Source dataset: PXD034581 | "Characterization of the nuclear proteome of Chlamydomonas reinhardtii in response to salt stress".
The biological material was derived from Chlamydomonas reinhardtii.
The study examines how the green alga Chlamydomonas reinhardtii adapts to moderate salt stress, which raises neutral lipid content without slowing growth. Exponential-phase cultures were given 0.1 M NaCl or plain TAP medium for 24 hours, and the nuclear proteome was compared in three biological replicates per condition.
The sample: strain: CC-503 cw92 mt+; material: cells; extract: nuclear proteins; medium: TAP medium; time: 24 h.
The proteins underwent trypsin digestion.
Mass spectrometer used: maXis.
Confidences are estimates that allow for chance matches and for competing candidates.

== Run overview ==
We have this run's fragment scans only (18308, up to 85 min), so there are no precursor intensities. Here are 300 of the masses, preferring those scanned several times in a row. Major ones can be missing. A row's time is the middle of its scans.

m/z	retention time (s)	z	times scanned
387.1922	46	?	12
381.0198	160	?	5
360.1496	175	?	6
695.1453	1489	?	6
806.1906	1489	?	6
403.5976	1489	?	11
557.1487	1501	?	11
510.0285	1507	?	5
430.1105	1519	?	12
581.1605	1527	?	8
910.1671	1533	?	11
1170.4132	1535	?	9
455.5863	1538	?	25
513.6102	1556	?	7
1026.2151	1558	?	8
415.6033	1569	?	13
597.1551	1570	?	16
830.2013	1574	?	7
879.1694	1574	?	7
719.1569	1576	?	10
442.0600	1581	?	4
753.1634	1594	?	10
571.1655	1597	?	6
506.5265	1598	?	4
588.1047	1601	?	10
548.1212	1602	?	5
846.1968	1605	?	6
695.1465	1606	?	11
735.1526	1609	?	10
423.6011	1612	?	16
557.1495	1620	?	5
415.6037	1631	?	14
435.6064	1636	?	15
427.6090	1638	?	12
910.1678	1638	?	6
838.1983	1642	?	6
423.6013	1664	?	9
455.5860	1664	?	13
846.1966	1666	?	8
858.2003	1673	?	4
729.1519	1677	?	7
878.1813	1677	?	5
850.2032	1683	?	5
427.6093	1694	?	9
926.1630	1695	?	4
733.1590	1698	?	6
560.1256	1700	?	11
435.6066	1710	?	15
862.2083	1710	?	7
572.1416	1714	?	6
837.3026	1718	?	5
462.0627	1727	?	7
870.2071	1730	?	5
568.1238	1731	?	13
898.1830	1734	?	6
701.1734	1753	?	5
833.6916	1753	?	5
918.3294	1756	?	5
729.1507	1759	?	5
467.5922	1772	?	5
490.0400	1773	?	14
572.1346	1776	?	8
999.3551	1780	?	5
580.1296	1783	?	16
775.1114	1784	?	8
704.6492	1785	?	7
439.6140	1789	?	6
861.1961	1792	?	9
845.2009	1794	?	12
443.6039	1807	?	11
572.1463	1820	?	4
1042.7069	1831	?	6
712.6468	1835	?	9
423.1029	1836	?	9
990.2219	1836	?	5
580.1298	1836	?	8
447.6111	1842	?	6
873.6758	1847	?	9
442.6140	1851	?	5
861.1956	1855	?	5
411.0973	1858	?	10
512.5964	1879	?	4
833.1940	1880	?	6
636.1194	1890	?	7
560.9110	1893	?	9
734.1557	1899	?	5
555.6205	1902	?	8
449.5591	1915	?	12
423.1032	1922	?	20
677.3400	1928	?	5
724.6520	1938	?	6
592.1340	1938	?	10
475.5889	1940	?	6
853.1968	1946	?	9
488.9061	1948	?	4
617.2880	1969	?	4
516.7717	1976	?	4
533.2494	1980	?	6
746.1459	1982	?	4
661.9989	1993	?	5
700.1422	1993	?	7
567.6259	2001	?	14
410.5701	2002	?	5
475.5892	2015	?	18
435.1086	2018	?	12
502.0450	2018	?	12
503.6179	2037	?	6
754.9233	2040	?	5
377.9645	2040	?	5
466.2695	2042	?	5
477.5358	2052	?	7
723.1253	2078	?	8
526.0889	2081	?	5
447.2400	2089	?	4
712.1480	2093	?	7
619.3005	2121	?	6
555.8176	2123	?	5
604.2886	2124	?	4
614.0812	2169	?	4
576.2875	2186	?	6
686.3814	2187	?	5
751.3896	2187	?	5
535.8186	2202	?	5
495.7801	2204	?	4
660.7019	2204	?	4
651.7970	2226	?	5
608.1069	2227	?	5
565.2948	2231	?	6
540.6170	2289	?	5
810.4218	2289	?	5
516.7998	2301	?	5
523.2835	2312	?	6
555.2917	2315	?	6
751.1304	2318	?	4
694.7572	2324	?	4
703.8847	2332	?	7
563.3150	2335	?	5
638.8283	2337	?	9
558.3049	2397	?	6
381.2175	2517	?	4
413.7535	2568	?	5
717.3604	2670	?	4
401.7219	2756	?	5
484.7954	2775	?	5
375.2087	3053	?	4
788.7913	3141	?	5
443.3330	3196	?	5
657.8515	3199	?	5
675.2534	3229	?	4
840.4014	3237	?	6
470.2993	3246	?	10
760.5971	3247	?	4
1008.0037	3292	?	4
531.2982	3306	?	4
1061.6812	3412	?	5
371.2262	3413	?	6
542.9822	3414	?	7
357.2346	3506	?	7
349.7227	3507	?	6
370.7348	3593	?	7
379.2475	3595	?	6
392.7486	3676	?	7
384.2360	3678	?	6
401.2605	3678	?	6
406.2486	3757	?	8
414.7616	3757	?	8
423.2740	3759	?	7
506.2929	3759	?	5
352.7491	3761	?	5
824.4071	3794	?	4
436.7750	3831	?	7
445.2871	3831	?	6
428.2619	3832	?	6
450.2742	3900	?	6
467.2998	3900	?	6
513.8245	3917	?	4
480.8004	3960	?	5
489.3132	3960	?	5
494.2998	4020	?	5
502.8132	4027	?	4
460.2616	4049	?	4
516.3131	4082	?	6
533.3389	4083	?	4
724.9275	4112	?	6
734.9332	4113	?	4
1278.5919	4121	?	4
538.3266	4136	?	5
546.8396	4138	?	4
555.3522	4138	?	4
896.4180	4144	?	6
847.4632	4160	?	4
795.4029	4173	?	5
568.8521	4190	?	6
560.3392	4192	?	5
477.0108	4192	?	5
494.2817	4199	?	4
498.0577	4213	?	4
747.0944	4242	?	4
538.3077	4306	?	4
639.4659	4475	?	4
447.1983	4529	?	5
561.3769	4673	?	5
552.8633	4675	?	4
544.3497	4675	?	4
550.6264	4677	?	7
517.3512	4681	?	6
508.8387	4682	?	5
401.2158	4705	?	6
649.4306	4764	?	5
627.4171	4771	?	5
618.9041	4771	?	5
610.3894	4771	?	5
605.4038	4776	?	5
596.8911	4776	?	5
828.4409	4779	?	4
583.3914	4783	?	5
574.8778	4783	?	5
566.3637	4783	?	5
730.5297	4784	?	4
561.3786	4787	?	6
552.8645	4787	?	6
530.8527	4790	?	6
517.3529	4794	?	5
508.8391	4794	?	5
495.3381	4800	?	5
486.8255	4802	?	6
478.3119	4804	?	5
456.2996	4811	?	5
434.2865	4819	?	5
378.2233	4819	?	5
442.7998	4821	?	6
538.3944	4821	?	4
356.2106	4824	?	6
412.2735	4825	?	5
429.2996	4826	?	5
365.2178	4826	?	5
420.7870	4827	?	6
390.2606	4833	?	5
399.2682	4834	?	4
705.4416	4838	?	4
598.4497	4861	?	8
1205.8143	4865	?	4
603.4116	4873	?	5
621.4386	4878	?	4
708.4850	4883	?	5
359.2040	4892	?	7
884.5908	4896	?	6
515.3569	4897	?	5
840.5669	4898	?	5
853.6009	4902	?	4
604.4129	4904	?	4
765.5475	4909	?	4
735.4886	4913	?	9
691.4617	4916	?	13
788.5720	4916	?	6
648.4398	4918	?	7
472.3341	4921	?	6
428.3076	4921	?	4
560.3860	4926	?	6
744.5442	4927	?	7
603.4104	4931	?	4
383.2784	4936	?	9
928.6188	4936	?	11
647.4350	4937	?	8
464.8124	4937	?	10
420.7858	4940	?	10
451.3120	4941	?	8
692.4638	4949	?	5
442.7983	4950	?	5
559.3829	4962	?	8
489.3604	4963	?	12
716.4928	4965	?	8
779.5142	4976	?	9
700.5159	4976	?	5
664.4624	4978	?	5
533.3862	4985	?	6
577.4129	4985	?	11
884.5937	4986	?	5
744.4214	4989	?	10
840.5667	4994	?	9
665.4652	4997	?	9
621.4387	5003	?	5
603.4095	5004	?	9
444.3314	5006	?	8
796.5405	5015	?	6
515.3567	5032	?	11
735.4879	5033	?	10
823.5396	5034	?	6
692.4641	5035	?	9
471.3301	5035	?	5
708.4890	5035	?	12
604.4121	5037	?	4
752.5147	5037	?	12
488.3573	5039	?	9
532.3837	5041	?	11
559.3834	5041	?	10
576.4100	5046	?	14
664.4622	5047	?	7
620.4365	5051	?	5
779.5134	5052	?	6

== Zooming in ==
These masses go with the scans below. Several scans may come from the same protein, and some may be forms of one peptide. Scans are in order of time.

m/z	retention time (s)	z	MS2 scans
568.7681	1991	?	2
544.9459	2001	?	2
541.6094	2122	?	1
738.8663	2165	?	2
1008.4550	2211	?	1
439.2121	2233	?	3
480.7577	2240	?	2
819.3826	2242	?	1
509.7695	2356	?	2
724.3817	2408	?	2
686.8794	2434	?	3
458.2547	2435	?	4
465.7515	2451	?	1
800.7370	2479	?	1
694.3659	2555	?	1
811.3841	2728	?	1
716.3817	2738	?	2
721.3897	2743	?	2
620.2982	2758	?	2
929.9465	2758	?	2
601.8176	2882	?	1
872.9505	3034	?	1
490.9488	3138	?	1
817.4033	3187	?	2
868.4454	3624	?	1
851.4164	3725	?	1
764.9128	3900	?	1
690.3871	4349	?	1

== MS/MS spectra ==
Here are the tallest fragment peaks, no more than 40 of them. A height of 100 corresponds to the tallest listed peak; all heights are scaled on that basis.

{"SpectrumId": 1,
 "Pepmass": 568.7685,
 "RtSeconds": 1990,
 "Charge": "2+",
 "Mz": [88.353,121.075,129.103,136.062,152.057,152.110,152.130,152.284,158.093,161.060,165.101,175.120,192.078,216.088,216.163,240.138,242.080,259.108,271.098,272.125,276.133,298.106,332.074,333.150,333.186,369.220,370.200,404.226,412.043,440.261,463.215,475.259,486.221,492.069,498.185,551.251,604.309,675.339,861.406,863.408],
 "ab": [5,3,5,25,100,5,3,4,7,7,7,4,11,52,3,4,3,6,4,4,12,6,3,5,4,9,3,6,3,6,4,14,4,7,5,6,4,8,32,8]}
Ion assignments: 158.09 y1-NH3; 175.12 y1; 259.11 b2-NH3; 272.13 internal AEA; 276.13 b2; 333.15 b3; 333.19 y3; 404.23 y4; 475.26 y5; 486.22 y10-H2O++; 604.31 y6; 675.34 y7; 861.41 y9
Proposed peptide: FQGEAEAATGR
ID confidence: very strong, 99%
Alternative assignments: none close
Source protein: Uncharacterized protein (CHLRE_06g259100v5, A0A2K3DMK6)

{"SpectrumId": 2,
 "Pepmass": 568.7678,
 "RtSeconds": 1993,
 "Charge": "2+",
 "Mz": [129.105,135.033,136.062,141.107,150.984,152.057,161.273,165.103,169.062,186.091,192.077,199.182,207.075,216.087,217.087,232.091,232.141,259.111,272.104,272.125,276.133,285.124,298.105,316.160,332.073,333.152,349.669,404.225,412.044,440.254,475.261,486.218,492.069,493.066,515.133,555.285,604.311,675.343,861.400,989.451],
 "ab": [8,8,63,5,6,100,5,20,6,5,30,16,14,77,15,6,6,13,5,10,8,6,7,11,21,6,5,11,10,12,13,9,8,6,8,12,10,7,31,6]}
The same precursor as scan 1 and at about the same time. The peaks in common include that scan's b2, b3, y4, y5, y6, y7 and y9.
Ion assignments: 232.14 y2; 259.11 b2-NH3; 276.13 b2; 316.16 y3-NH3; 333.15 b3; 404.23 y4; 475.26 y5; 604.31 y6; 675.34 y7; 861.40 y9; 989.45 y10
Proposed peptide: FQGEAEAATGR
ID confidence: very strong, 99%
Alternative assignments: none close
Source protein: Uncharacterized protein (CHLRE_06g259100v5, A0A2K3DMK6)

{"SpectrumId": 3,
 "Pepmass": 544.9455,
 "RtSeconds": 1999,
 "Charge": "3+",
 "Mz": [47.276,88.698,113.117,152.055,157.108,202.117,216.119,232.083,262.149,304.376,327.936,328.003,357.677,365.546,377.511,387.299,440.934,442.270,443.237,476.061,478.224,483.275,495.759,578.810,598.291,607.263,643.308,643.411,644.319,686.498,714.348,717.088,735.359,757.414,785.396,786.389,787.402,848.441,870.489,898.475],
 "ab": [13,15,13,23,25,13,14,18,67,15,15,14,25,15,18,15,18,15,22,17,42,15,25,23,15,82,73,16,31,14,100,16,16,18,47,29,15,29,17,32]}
Ion assignments: 157.11 y1-H2O; 262.15 y2; 357.68 b7++; 443.24 b4; 478.22 y4; 495.76 y9++; 607.26 y5; 643.31 b6; 714.35 b7; 735.36 y6; 785.40 b8; 848.44 y7; 898.48 b9
Proposed peptide: RAQSAEAALKESESR
ID confidence: very strong, 99%
Alternative assignments: none close
Source protein: Uncharacterized protein (CHLRE_06g259100v5, A0A2K3DMK6)

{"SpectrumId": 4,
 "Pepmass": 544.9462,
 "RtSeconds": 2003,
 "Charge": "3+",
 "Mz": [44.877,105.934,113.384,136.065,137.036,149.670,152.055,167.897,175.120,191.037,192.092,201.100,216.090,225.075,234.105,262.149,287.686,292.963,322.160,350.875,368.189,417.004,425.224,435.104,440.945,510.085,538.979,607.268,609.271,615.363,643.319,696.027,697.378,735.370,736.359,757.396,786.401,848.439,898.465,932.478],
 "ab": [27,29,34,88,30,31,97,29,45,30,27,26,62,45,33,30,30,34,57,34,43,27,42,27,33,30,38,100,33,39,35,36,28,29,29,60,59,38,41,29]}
Same precursor as scan 3 and at about the same time. The peaks in common include scan 3's b6, b9, y2, y5, y6 and y7.
Ion assignments: 175.12 y1; 262.15 y2; 322.16 b6++; 368.19 y6++; 425.22 b4-H2O; 607.27 y5; 643.32 b6; 735.37 y6; 848.44 y7; 898.47 b9
Proposed peptide: RAQSAEAALKESESR
ID confidence: strong, 90%
Alternative assignments: none close
Source protein: Uncharacterized protein (CHLRE_06g259100v5, A0A2K3DMK6)

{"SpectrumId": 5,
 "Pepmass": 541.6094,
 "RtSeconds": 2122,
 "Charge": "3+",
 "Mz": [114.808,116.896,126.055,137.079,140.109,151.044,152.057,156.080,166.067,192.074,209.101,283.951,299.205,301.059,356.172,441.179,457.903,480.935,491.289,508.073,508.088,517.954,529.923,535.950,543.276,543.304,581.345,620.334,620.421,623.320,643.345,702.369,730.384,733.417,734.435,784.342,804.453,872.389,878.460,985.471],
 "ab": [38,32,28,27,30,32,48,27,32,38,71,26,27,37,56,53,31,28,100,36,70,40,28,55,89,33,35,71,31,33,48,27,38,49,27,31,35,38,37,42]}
Ion assignments: 441.18 b4-H2O; 491.29 y4; 620.33 y5; 733.42 y6; 804.45 y7; 872.39 b8-H2O; 985.47 b9-H2O
Proposed peptide: ESNQMKTALESTKR
ID confidence: strong, 90%
Alternative assignments: none close
Source protein: Uncharacterized protein (CHLRE_06g259100v5, A0A2K3DMK6)

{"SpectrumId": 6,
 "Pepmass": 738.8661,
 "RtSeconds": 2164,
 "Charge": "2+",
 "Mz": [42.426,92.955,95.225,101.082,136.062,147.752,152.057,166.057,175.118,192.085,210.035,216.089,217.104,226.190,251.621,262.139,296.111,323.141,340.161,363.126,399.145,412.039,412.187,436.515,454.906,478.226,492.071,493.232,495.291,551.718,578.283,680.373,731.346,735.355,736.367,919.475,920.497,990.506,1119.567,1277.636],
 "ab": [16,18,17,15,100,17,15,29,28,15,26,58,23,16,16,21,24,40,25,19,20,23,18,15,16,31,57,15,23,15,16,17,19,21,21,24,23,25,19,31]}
Ion assignments: 175.12 y1; 340.16 b4-H2O; 478.23 y4; 735.36 y6; 919.48 y8; 990.51 y9; 1119.57 y10; 1277.64 y12
Proposed peptide: AQSAEAALKESESR
ID confidence: very strong, 99%
Alternative assignments: none close
Source protein: Uncharacterized protein (CHLRE_06g259100v5, A0A2K3DMK6)

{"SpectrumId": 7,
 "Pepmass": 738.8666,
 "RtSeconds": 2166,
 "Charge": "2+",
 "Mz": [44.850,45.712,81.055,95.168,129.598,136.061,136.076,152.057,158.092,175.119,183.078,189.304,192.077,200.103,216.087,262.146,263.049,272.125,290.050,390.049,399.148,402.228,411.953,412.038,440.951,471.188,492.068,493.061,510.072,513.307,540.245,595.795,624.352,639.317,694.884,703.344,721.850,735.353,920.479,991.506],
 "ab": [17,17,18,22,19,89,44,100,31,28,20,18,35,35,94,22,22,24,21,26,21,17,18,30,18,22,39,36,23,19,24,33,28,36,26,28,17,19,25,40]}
Relative to scan 4, the neutral mass is about 156.10 Da lighter. Shared peaks include scan 4's y1, y2 and y6.
Ion assignments: 158.09 y1-NH3; 175.12 y1; 183.08 b2-NH3; 200.10 b2; 262.15 y2; 540.25 b6-H2O; 595.80 y11++; 639.32 y12++; 703.34 y13++; 735.35 y6
Proposed peptide: AQSAEAALKESESR
ID confidence: strong, 90%
Alternative assignments: none close
Source protein: Uncharacterized protein (CHLRE_06g259100v5, A0A2K3DMK6)

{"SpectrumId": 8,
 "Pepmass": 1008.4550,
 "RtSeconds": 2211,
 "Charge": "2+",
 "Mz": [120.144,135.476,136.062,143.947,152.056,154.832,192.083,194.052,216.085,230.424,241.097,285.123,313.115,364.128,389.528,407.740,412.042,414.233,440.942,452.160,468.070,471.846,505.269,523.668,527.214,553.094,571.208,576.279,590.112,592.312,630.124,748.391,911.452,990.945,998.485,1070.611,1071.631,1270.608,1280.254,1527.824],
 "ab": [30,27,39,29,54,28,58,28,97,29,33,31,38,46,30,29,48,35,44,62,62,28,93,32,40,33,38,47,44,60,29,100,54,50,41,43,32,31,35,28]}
Ion assignments: 313.12 b4-NH3; 505.27 y5; 571.21 b7-NH3; 748.39 y8; 911.45 y9; 998.49 y10; 1270.61 y14
Proposed peptide: NGTGSGNGTGSGASYGVSGSSVR
ID confidence: strong, 90%
Alternative assignments: none close
Source protein: Uncharacterized protein (CHLRE_06g259100v5, A0A2K3DMK6)

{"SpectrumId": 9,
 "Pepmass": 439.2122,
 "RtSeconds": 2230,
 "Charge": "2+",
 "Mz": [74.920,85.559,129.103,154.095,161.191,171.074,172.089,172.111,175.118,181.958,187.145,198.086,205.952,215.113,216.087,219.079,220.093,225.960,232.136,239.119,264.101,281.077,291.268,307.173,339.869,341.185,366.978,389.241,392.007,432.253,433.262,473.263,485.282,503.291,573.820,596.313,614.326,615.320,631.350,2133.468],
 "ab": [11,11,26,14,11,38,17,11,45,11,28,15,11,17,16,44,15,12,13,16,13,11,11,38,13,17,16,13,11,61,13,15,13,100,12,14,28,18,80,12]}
Ion assignments: 175.12 y1; 215.11 y2-NH3; 219.08 a2; 232.14 y2; 307.17 y6-H2O++; 432.25 y4; 485.28 y5-H2O; 503.29 y5; 614.33 y6-NH3; 631.35 y6
Proposed peptide: DMQASLGR
ID confidence: very strong, 99%
Alternative assignments: none close
Source protein: Uncharacterized protein (CHLRE_06g259100v5, A0A2K3DMK6)

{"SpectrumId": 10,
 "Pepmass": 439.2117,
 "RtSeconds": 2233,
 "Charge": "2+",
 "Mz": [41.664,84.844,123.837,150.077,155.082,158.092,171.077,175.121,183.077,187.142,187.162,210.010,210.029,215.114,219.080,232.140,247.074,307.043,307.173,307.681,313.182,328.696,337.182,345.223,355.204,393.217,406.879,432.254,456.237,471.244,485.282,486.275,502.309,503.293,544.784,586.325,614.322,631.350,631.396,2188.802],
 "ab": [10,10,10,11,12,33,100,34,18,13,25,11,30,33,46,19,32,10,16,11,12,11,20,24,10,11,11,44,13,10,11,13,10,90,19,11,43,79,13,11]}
Same precursor as scan 9 and at about the same time. Shared peaks include that scan's y1, y2, y4, y5 and y6.
Ion assignments: 158.09 y1-NH3; 175.12 y1; 215.11 y2-NH3; 219.08 a2; 232.14 y2; 247.07 b2; 307.17 y6-H2O++; 345.22 y3; 432.25 y4; 485.28 y5-H2O; 503.29 y5; 614.32 y6-NH3; 631.35 y6
Proposed peptide: DMQASLGR
ID confidence: very strong, 99%
Alternative assignments: none close
Source protein: Uncharacterized protein (CHLRE_06g259100v5, A0A2K3DMK6)

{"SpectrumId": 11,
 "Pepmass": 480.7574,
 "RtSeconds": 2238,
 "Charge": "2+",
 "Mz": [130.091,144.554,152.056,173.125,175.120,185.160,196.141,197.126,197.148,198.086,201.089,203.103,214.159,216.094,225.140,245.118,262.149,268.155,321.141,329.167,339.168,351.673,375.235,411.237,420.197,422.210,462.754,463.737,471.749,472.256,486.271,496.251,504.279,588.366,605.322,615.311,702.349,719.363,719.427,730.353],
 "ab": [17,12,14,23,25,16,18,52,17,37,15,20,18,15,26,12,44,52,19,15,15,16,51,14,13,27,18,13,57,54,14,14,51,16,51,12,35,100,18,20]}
Ion assignments: 175.12 y1; 214.16 a2; 262.15 y2; 339.17 b3-NH3; 351.67 y6-NH3++; 375.24 y3; 471.75 precursor-H2O++; 486.27 y4-H2O; 504.28 y4; 605.32 y5; 702.35 y6-NH3; 719.36 y6
Proposed peptide: QLNTELSR
ID confidence: very strong, 99%
Alternative assignments: none close
Source protein: Uncharacterized protein (CHLRE_06g259100v5, A0A2K3DMK6)

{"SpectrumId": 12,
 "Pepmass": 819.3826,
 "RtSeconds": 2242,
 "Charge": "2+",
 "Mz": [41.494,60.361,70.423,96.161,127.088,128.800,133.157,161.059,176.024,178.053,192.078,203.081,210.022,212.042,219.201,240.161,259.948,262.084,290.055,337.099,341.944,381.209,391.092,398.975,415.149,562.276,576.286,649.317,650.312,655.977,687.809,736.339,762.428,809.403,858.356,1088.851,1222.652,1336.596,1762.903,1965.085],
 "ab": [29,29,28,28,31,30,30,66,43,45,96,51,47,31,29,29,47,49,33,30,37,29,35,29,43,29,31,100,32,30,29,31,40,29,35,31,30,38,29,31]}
Ion assignments: 203.08 b2; 562.28 y5; 649.32 y6; 858.36 b8-H2O; 1336.60 y12
Proposed peptide: AMVNM(+15.99)QGQLSNTEAK
ID confidence: strong, 90%
Alternative assignments: none close
Source protein: Uncharacterized protein (CHLRE_06g259100v5, A0A2K3DMK6)

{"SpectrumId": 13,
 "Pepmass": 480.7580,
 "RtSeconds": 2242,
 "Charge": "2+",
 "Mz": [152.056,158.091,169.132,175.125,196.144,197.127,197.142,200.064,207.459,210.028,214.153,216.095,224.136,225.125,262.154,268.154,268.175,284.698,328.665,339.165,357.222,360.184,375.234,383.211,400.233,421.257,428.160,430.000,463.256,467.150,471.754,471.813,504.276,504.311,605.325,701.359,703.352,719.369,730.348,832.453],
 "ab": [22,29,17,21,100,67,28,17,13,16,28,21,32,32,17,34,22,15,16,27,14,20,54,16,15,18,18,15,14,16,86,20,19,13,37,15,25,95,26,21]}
Same precursor as scan 11 and at about the same time. Shared peaks include that scan's y2, y3, y4, y5 and y6.
Ion assignments: 158.09 y1-NH3; 214.15 a2; 216.10 internal NT; 224.14 b2-H2O; 225.13 b2-NH3; 262.15 y2; 339.17 b3-NH3; 357.22 y3-H2O; 360.18 y6++; 375.23 y3; 471.75 precursor-H2O++; 504.28 y4; 605.33 y5; 701.36 y6-H2O; 719.37 y6; 832.45 y7
Proposed peptide: QLNTELSR
ID confidence: very strong, 99%
Alternative assignments: none close
Source protein: Uncharacterized protein (CHLRE_06g259100v5, A0A2K3DMK6)

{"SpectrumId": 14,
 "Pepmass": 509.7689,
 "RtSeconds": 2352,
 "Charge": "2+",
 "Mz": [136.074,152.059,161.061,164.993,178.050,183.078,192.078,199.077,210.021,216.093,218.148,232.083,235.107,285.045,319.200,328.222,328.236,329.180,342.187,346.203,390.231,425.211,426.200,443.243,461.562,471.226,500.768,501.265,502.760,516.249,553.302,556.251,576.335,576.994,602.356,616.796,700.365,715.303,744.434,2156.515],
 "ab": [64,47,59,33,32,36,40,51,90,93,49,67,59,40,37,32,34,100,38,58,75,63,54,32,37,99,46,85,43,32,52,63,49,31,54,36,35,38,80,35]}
Ion assignments: no ion series assigned
Proposed peptide: none found

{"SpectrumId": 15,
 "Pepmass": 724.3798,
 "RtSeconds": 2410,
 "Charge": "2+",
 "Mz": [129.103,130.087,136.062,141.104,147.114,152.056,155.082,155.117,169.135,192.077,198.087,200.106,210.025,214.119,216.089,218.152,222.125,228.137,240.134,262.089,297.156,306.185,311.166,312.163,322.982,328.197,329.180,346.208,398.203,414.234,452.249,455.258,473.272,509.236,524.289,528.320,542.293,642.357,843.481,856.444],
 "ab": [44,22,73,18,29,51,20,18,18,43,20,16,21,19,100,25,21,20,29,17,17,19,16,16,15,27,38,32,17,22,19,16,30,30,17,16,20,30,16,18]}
Ion assignments: 129.10 y1-H2O; 130.09 y1-NH3; 147.11 y1; 218.15 y2; 328.20 y3-H2O; 329.18 y3-NH3; 346.21 y3; 414.23 b4; 524.29 b5-H2O; 542.29 b5; 642.36 y6-CH4SO; 856.44 b8
Proposed peptide: GDLKQSLNM(+15.99)VQAK
ID confidence: very strong, 99%
Alternative assignments: none close
Source protein: Uncharacterized protein (CHLRE_06g259100v5, A0A2K3DMK6)

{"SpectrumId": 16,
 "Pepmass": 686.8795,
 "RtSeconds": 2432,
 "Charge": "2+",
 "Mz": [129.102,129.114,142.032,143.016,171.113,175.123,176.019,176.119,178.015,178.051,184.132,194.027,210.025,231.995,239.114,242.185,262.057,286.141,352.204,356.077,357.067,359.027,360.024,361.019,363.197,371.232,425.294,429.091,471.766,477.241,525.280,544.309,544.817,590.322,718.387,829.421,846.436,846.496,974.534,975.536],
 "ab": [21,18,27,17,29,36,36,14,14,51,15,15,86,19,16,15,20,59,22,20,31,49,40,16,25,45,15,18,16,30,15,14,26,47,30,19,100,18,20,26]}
Ion assignments: 129.11 imm R; 171.11 b2; 286.14 b3; 363.20 y3; 477.24 y4; 544.31 y9++; 590.32 y5; 718.39 y6; 829.42 y7-NH3; 846.44 y7; 974.53 y8
Proposed peptide: LGDLKQQLNSTR
ID confidence: very strong, 99%
Alternative assignments: none close
Source protein: Uncharacterized protein (CHLRE_06g259100v5, A0A2K3DMK6)

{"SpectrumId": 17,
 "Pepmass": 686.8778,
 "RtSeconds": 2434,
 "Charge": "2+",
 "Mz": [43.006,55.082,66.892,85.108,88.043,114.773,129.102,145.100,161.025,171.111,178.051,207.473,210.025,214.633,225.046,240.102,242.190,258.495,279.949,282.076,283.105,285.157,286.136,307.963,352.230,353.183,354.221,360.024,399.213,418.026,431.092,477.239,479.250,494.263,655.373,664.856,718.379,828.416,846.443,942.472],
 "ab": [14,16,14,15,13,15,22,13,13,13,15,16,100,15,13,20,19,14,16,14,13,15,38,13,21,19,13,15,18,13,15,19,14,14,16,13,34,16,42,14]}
The same precursor as scan 16 and at about the same time. Shared peaks include that scan's b2, b3, y4, y6 and y7.
Ion assignments: 171.11 b2; 286.14 b3; 477.24 y4; 479.25 y8-NH3++; 655.37 b6; 718.38 y6; 828.42 y7-H2O; 846.44 y7
Proposed peptide: LGDLKQQLNSTR
ID confidence: strong, 90%
Alternative assignments: none close
Source protein: Uncharacterized protein (CHLRE_06g259100v5, A0A2K3DMK6)

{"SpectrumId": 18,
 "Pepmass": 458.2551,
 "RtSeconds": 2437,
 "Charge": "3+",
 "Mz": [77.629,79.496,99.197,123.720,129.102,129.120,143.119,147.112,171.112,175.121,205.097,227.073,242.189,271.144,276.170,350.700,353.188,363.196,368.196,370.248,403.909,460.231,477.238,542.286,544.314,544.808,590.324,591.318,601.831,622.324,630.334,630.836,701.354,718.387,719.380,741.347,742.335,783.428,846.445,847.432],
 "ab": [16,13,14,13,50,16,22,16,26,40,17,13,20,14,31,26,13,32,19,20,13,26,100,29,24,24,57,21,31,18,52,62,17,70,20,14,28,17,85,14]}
Same neutral mass as scan 16, in a different charge state and at about the same time. The peaks in common include scan 16's b2, y3, y4, y5, y6, y7 and y9++.
Ion assignments: 143.12 a2; 171.11 b2; 175.12 y1; 276.17 y2; 363.20 y3; 477.24 y4; 544.31 y9++; 590.32 y5; 591.32 b11-NH3++; 601.83 y10++; 630.33 y11++; 630.84 y11++ isotope; 701.35 y6-NH3; 718.39 y6; 783.43 b7; 846.45 y7
Proposed peptide: LGDLKQQLNSTR
ID confidence: very strong, 99%
Alternative assignments: none close
Source protein: Uncharacterized protein (CHLRE_06g259100v5, A0A2K3DMK6)

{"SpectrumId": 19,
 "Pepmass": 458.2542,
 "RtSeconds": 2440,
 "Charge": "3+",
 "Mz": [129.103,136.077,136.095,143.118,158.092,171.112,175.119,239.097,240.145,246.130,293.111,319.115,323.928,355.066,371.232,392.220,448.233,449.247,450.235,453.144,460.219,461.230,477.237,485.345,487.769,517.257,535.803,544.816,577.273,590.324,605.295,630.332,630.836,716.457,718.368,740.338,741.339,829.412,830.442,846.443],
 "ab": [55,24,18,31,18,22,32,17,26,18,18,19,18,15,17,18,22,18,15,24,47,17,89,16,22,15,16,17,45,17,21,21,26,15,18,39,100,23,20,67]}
Same neutral mass as scan 17, in a different charge state and at about the same time. The peaks in common include that scan's b2, y4, y6 and y7.
Ion assignments: 143.12 a2; 158.09 y1-NH3; 171.11 b2; 175.12 y1; 392.22 b7++; 460.22 y4-NH3; 477.24 y4; 487.77 y8++; 535.80 y9-NH3++; 590.32 y5; 630.33 y11++; 630.84 y11++ isotope; 718.37 y6; 829.41 y7-NH3; 846.44 y7
Proposed peptide: LGDLKQQLNSTR
ID confidence: very strong, 99%
Alternative assignments: none close
Source protein: Uncharacterized protein (CHLRE_06g259100v5, A0A2K3DMK6)

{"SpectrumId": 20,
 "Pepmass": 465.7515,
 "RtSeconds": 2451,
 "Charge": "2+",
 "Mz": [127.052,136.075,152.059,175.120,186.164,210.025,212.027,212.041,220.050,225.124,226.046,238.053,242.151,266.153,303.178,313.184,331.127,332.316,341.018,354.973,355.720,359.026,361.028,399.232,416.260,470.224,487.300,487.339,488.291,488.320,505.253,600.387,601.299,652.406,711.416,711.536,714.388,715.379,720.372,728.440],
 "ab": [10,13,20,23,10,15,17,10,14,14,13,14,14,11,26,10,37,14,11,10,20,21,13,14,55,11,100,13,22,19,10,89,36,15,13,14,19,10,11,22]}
Ion assignments: 175.12 y1; 242.15 internal QL; 303.18 y3; 331.13 b3; 399.23 y4-NH3; 416.26 y4; 487.30 y5; 600.39 y6; 711.42 y7-NH3; 728.44 y7
Proposed peptide: DSQLALGAR
ID confidence: very strong, 99%
Alternative assignments: none close
Source protein: Uncharacterized protein (CHLRE_06g259100v5, A0A2K3DMK6)

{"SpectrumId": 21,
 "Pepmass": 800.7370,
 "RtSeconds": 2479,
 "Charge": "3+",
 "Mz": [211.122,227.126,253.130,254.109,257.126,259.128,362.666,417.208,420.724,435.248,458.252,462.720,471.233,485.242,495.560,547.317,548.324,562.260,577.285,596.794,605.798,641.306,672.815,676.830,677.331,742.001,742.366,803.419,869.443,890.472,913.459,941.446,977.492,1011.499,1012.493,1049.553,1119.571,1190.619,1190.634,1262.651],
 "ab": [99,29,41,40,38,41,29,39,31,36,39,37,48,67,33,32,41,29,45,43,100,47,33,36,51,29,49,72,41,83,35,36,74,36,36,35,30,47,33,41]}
Ion assignments: 211.12 b2-NH3; 257.13 internal QQ; 362.67 b6-NH3++; 417.21 y4-NH3; 485.24 b4; 547.32 y5; 596.79 b11-H2O++; 605.80 b11++; 641.31 b12++; 676.83 b13++; 677.33 b13++ isotope; 890.47 y8; 977.49 y9; 1011.50 b9; 1012.49 b9 isotope; 1119.57 y11; 1190.62 y12
Proposed peptide: AREQQQQAAQAAAASSQQLASTR
ID confidence: strong, 90%
Alternative assignments: none close
Source protein: Uncharacterized protein (CHLRE_06g259100v5, A0A2K3DMK6)

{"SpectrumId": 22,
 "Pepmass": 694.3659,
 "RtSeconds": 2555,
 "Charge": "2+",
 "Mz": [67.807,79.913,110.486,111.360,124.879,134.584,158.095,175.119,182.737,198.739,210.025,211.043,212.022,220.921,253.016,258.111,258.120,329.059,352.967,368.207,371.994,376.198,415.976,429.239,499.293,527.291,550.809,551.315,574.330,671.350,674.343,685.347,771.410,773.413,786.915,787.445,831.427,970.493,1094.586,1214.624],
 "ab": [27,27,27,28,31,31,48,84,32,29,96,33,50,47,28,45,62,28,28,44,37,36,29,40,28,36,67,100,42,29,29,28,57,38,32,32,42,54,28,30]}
Ion assignments: 158.10 y1-NH3; 175.12 y1; 527.29 internal LRQE; 550.81 y9++; 574.33 y5; 831.43 y7; 970.49 y8-NH3
Proposed peptide: ATDLRQELNATR
ID confidence: strong, 90%
Alternative assignments: none close
Source protein: Uncharacterized protein (CHLRE_06g259100v5, A0A2K3DMK6)

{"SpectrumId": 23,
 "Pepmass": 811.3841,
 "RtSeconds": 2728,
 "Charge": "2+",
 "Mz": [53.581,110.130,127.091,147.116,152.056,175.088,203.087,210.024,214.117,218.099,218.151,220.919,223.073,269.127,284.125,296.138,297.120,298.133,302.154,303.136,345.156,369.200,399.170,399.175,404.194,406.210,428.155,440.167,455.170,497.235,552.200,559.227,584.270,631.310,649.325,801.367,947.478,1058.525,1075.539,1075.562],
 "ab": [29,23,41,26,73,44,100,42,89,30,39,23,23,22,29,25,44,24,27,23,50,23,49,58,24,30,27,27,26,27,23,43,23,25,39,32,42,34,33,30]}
Ion assignments: 147.12 y1; 175.09 a2; 203.09 b2; 218.15 y2; 302.15 b3; 399.17 b4-NH3; 631.31 y6-H2O; 649.33 y6; 947.48 y9; 1058.53 y10-NH3; 1075.54 y10
Proposed peptide: AMVNMQGQLSNTEAK
ID confidence: very strong, 99%
Alternative assignments: none close
Source protein: Uncharacterized protein (CHLRE_06g259100v5, A0A2K3DMK6)

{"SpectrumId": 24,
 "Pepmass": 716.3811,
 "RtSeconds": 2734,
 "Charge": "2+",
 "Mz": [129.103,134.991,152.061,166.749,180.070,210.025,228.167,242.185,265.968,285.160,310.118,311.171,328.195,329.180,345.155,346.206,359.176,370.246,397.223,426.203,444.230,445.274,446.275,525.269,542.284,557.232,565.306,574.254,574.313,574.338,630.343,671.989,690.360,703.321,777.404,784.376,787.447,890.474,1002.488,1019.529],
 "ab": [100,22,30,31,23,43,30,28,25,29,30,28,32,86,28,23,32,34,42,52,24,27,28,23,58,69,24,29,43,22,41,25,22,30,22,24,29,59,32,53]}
Ion assignments: 129.10 y1-H2O; 328.20 y3-H2O; 329.18 y3-NH3; 345.16 internal NMV; 346.21 y3; 445.27 y4; 525.27 b5-NH3; 542.28 b5; 565.31 y10-NH3++; 690.36 y6; 890.47 y8
Proposed peptide: GDLKQSLNMVQAK
ID confidence: strong, 90%
Alternative assignments: none close
Source protein: Uncharacterized protein (CHLRE_06g259100v5, A0A2K3DMK6)

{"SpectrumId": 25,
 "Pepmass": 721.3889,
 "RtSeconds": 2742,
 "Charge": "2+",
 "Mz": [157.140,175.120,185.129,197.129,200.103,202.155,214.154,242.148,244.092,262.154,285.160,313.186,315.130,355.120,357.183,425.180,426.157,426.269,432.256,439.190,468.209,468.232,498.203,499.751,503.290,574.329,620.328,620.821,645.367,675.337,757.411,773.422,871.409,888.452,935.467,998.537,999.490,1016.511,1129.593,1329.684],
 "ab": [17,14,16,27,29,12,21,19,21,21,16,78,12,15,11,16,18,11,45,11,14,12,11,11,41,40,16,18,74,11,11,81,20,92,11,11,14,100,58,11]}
Ion assignments: 175.12 y1; 185.13 b2; 200.10 internal AQ; 214.15 internal QL-CO; 242.15 internal QL; 244.09 internal QD; 262.15 y2; 313.19 b3; 315.13 internal DQA; 426.27 b4; 432.26 y4; 499.75 y10-H2O++; 503.29 y5; 574.33 y6; 620.33 y12-H2O++; 620.82 y12-NH3++; 645.37 y7; 773.42 y8; 888.45 y9; 999.49 y10-NH3; 1016.51 y10; 1129.59 y11
Proposed peptide: LAQLQDQAAAAVSR
ID confidence: very strong, 99%
Alternative assignments: none close
Source protein: Uncharacterized protein (CHLRE_06g259100v5, A0A2K3DMK6)

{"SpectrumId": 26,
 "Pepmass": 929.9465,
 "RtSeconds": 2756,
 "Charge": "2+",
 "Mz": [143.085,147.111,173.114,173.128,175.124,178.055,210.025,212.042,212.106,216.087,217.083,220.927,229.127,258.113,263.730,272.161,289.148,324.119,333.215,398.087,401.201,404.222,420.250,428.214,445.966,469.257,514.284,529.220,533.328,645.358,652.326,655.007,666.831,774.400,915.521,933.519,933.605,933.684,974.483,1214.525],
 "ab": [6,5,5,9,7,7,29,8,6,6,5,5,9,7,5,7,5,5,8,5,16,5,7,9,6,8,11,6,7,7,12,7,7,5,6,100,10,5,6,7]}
Ion assignments: 229.13 y2-NH3; 404.22 y4; 529.22 b5; 645.36 y6; 774.40 y7; 974.48 y9; 1214.53 b11
Proposed peptide: AAEQEAREAEEQLSAAR
ID confidence: strong, 90%
Alternative assignments: none close
Source protein: Uncharacterized protein (CHLRE_06g259100v5, A0A2K3DMK6)

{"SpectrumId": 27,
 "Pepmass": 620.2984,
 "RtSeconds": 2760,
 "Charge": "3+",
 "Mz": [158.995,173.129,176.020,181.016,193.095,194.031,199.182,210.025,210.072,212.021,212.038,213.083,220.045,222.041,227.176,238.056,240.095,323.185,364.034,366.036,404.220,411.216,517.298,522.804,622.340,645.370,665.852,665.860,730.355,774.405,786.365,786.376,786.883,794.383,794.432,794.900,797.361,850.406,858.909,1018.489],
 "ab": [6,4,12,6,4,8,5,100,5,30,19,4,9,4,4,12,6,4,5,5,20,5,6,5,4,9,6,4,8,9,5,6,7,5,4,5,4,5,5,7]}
The same neutral mass as scan 26, at another charge and at about the same time. The peaks in common include that scan's y4, y6 and y7.
Ion assignments: 323.19 y6++; 404.22 y4; 517.30 y5; 645.37 y6; 730.36 y13++; 774.41 y7; 794.38 y14++; 850.41 y15-NH3++; 858.91 y15++
Proposed peptide: AAEQEAREAEEQLSAAR
ID confidence: strong, 90%
Alternative assignments: none close
Source protein: Uncharacterized protein (CHLRE_06g259100v5, A0A2K3DMK6)

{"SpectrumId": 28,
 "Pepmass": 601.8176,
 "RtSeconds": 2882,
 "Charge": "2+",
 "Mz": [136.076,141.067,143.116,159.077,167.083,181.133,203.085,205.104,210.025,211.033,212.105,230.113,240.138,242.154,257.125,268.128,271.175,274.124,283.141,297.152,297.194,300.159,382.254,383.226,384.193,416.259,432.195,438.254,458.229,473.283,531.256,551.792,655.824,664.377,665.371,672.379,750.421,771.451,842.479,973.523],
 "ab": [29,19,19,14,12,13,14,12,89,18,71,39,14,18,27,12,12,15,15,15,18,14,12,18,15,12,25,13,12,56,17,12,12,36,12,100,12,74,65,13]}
Ion assignments: 141.07 b2-H2O; 159.08 b2; 203.09 internal AM; 212.11 b3-H2O; 230.11 b3; 257.13 internal AQG; 274.12 internal AMA; 416.26 y4; 432.20 b5; 473.28 y5; 531.26 b6; 672.38 y7; 771.45 y8; 842.48 y9; 973.52 y10
Proposed peptide: ASAMAVAQGAIGR
ID confidence: very strong, 99%
Alternative assignments: none close
Source protein: Uncharacterized protein (CHLRE_06g259100v5, A0A2K3DMK6)

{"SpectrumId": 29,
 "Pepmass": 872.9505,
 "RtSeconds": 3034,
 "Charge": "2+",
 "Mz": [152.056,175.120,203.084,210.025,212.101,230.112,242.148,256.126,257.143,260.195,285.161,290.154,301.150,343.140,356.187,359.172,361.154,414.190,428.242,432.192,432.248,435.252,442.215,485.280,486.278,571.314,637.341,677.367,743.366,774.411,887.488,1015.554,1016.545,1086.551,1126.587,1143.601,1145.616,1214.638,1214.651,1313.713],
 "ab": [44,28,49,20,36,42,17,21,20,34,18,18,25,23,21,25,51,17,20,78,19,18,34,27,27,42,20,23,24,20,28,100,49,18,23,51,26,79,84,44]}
Compared with scan 28, this peptide measures about 542.27 Da heavier. Recurring here: scan 28's b3 and b5. Shifted by that mass: that scan's y5 to 1015.55 (y10 here), y7 to 1214.65 (y12 here), y8 to 1313.71 (y13 here).
Ion assignments: 203.08 internal AM; 212.10 b3-H2O; 230.11 b3; 242.15 internal AVA; 260.20 y2; 343.14 b4-H2O; 361.15 b4; 432.19 b5; 432.25 y4; 743.37 b16++; 774.41 y7; 887.49 y8; 1015.55 y10; 1126.59 y11-NH3; 1143.60 y11; 1214.65 y12; 1313.71 y13
Proposed peptide: ASAMAVAQGAIGREGDLK
ID confidence: very strong, 99%
Alternative assignments: none close
Source protein: Uncharacterized protein (CHLRE_06g259100v5, A0A2K3DMK6)

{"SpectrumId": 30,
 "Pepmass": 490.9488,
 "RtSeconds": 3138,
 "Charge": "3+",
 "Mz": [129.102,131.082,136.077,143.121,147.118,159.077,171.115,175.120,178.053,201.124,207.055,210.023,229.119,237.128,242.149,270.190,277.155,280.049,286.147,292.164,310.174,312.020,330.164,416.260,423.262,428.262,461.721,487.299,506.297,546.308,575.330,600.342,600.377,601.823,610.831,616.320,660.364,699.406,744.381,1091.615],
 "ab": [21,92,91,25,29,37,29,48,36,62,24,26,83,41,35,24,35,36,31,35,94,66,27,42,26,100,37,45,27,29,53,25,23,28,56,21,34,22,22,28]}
Compared with scan 20, the neutral mass is about 540.34 Da heavier. The peaks in common include that scan's y1, y4, y5 and y6.
Ion assignments: 131.08 a2; 159.08 b2; 175.12 y1; 242.15 internal ALG; 286.15 y3-NH3; 416.26 y4; 487.30 y5; 600.34 y11++; 600.38 y6
Proposed peptide: ASLLRDSQLALGAR
ID confidence: strong, 90%
Alternative assignments: none close
Source protein: Uncharacterized protein (CHLRE_06g259100v5, A0A2K3DMK6)

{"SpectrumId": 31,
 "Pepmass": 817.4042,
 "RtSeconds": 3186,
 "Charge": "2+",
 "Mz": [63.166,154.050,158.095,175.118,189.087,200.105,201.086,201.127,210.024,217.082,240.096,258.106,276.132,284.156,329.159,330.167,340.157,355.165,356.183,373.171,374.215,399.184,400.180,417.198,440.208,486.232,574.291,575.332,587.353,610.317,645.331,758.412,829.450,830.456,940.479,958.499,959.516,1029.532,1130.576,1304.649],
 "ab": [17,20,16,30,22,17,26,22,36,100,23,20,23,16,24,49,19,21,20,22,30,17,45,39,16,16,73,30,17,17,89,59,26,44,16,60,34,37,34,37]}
Ion assignments: 158.10 y1-NH3; 175.12 y1; 189.09 a2; 201.09 internal AE; 217.08 b2; 240.10 internal EQ-H2O; 258.11 internal EQ; 330.17 b3; 373.17 internal TAEA; 374.22 y3; 399.18 b4-H2O; 400.18 internal AAEQ; 417.20 b4; 486.23 y4-NH3; 574.29 y5; 645.33 y6; 758.41 y7; 829.45 y8; 940.48 y9-H2O; 958.50 y9; 1029.53 y10; 1130.58 y11; 1304.65 y13
Proposed peptide: SELSSTAEALAAEQAR
ID confidence: very strong, 99%
Alternative assignments: none close
Source protein: Uncharacterized protein (CHLRE_06g259100v5, A0A2K3DMK6)

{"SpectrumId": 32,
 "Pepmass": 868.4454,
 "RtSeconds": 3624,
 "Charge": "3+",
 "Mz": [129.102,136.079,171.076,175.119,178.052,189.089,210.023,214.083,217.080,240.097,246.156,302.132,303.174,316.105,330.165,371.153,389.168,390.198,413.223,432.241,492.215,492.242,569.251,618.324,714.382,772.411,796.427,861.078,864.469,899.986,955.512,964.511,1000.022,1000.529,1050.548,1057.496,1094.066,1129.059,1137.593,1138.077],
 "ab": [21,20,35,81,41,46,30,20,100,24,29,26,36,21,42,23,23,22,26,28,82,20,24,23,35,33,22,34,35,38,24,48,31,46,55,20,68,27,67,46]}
Against scan 31, the neutral mass is about 969.52 Da heavier. Shared peaks include that scan's b2, b3 and y1.
Ion assignments: 175.12 y1; 189.09 a2; 217.08 b2; 302.13 internal TAE; 303.17 y2; 330.17 b3; 389.17 internal STAE; 772.41 y13++; 864.47 y15++; 899.99 y16++; 955.51 y17-H2O++; 964.51 y17++; 1000.02 y18++; 1000.53 y18++ isotope; 1050.55 y19++; 1094.07 y20++; 1129.06 y21-NH3++; 1137.59 y21++
Proposed peptide: SELSSTAEALAAEQARVEKLSEQR
ID confidence: strong, 90%
Alternative assignments: none close
Source protein: Uncharacterized protein (CHLRE_06g259100v5, A0A2K3DMK6)

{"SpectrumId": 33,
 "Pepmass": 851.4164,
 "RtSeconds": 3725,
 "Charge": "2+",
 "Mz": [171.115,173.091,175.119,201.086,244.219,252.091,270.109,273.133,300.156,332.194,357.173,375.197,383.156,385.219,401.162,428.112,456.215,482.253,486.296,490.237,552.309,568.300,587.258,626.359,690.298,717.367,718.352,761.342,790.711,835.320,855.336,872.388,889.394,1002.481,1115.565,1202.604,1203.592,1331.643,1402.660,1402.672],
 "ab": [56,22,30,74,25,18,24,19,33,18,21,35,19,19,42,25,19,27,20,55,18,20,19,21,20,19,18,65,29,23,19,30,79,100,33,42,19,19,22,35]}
Ion assignments: 171.12 b2; 173.09 internal AE-CO; 175.12 y1; 201.09 internal AE; 300.16 b3; 375.20 y3; 401.16 internal AEAE; 587.26 b6; 690.30 y6; 761.34 y7; 872.39 y8-NH3; 889.39 y8; 1002.48 y9; 1115.57 y10; 1202.60 y11; 1331.64 y12; 1402.67 y13
Proposed peptide: VAEAESLLQAAEDAER
ID confidence: very strong, 99%
Alternative assignments: none close
Source protein: Uncharacterized protein (CHLRE_06g259100v5, A0A2K3DMK6)

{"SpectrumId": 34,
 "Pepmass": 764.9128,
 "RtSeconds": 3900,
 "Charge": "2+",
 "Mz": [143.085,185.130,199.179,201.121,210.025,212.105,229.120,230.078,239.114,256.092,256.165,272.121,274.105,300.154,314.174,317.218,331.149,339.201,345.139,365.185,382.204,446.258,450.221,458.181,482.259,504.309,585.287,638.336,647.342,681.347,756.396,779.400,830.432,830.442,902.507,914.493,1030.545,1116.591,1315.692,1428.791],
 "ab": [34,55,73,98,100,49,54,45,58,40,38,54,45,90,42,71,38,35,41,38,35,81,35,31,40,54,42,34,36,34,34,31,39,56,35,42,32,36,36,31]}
Ion assignments: 185.13 b2; 256.17 internal ALA; 300.15 b3; 317.22 y3; 446.26 y4; 482.26 b5-H2O; 681.35 b7-H2O; 756.40 precursor-NH3++; 1116.59 y11
Proposed peptide: LADLSQALAEAEAVK
ID confidence: strong, 90%
Alternative assignments: none close
Source protein: Uncharacterized protein (CHLRE_06g259100v5, A0A2K3DMK6)

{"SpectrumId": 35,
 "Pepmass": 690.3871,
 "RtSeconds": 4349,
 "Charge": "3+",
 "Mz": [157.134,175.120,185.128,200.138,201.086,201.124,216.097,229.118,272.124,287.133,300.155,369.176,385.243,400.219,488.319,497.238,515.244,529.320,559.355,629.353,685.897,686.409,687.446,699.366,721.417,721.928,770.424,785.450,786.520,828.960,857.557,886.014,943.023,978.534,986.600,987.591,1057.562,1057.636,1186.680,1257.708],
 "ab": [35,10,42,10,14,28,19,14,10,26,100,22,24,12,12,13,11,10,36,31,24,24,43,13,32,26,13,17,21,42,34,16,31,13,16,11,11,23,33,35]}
Relative to scan 34, the neutral mass is about 540.33 Da heavier. Recurring here: that scan's b2 and b3. Moved by the same mass: that scan's y3 to 857.56 (y8 here), y4 to 986.60 (y9 here).
Ion assignments: 157.13 a2; 175.12 y1; 185.13 b2; 200.14 internal KA; 201.09 internal AE; 201.12 internal LS; 216.10 internal SQ; 229.12 internal DL; 272.12 internal AEA; 287.13 internal SQA; 300.16 b3; 385.24 y7-NH3++; 400.22 internal LSQA; 488.32 y4; 529.32 y10++; 559.36 y5; 629.35 y12++; 685.90 y13++; 687.45 y6; 699.37 b7; 721.42 y14++; 785.45 y15++; 786.52 y7; 828.96 y16++; 857.56 y8; 943.02 y18++; 978.53 y19++; 986.60 y9; 1057.64 y10; 1186.68 y11; 1257.71 y12
Proposed peptide: LADLSQALAEAEAVKASLLR
ID confidence: very strong, 99%
Alternative assignments: none close
Source protein: Uncharacterized protein (CHLRE_06g259100v5, A0A2K3DMK6)

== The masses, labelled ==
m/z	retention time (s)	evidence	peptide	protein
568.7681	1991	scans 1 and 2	FQGEAEAATGR	Uncharacterized protein (A0A2K3DMK6)
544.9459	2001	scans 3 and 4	RAQSAEAALKESESR	Uncharacterized protein (A0A2K3DMK6)
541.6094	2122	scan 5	ESNQMKTALESTKR	Uncharacterized protein (A0A2K3DMK6)
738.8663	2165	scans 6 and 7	AQSAEAALKESESR	Uncharacterized protein (A0A2K3DMK6)
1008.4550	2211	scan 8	NGTGSGNGTGSGASYGVSGSSVR	Uncharacterized protein (A0A2K3DMK6)
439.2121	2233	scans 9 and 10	DMQASLGR	Uncharacterized protein (A0A2K3DMK6)
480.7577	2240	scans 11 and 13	QLNTELSR	Uncharacterized protein (A0A2K3DMK6)
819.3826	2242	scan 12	AMVNM(+15.99)QGQLSNTEAK	Uncharacterized protein (A0A2K3DMK6)
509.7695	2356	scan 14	unknown	-
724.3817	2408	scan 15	GDLKQSLNM(+15.99)VQAK	Uncharacterized protein (A0A2K3DMK6)
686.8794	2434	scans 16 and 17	LGDLKQQLNSTR	Uncharacterized protein (A0A2K3DMK6)
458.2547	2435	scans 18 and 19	LGDLKQQLNSTR	Uncharacterized protein (A0A2K3DMK6)
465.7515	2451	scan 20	DSQLALGAR	Uncharacterized protein (A0A2K3DMK6)
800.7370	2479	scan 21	AREQQQQAAQAAAASSQQLASTR	Uncharacterized protein (A0A2K3DMK6)
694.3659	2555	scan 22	ATDLRQELNATR	Uncharacterized protein (A0A2K3DMK6)
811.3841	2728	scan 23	AMVNMQGQLSNTEAK	Uncharacterized protein (A0A2K3DMK6)
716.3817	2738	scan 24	GDLKQSLNMVQAK	Uncharacterized protein (A0A2K3DMK6)
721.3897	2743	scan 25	LAQLQDQAAAAVSR	Uncharacterized protein (A0A2K3DMK6)
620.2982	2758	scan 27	AAEQEAREAEEQLSAAR	Uncharacterized protein (A0A2K3DMK6)
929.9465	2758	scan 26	AAEQEAREAEEQLSAAR	Uncharacterized protein (A0A2K3DMK6)
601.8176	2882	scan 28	ASAMAVAQGAIGR	Uncharacterized protein (A0A2K3DMK6)
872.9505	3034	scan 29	ASAMAVAQGAIGREGDLK	Uncharacterized protein (A0A2K3DMK6)
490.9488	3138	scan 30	ASLLRDSQLALGAR	Uncharacterized protein (A0A2K3DMK6)
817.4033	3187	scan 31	SELSSTAEALAAEQAR	Uncharacterized protein (A0A2K3DMK6)
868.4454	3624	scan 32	SELSSTAEALAAEQARVEKLSEQR	Uncharacterized protein (A0A2K3DMK6)
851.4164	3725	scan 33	VAEAESLLQAAEDAER	Uncharacterized protein (A0A2K3DMK6)
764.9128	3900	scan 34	LADLSQALAEAEAVK	Uncharacterized protein (A0A2K3DMK6)
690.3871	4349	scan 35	LADLSQALAEAEAVKASLLR	Uncharacterized protein (A0A2K3DMK6)

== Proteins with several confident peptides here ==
- Scans 1, 2, 3, 4, 5, 6, 7, 8, 9, 10, 11, 12, 13, 15, 16, 17, 18, 19, 20, 21, 22, 23, 24, 25, 26, 27, 28, 29, 30, 31, 32, 33, 34 and 35: 23 peptides of Uncharacterized protein (CHLRE_06g259100v5, A0A2K3DMK6). These scans cover residues 858-869, 874-928, 934-947, 965-981, 1011-1030, 1043-1067, 1075-1116, 1144-1158, 1174-1191, 1228-1242, 1250-1265 and 1275-1297 of its 1304 residues.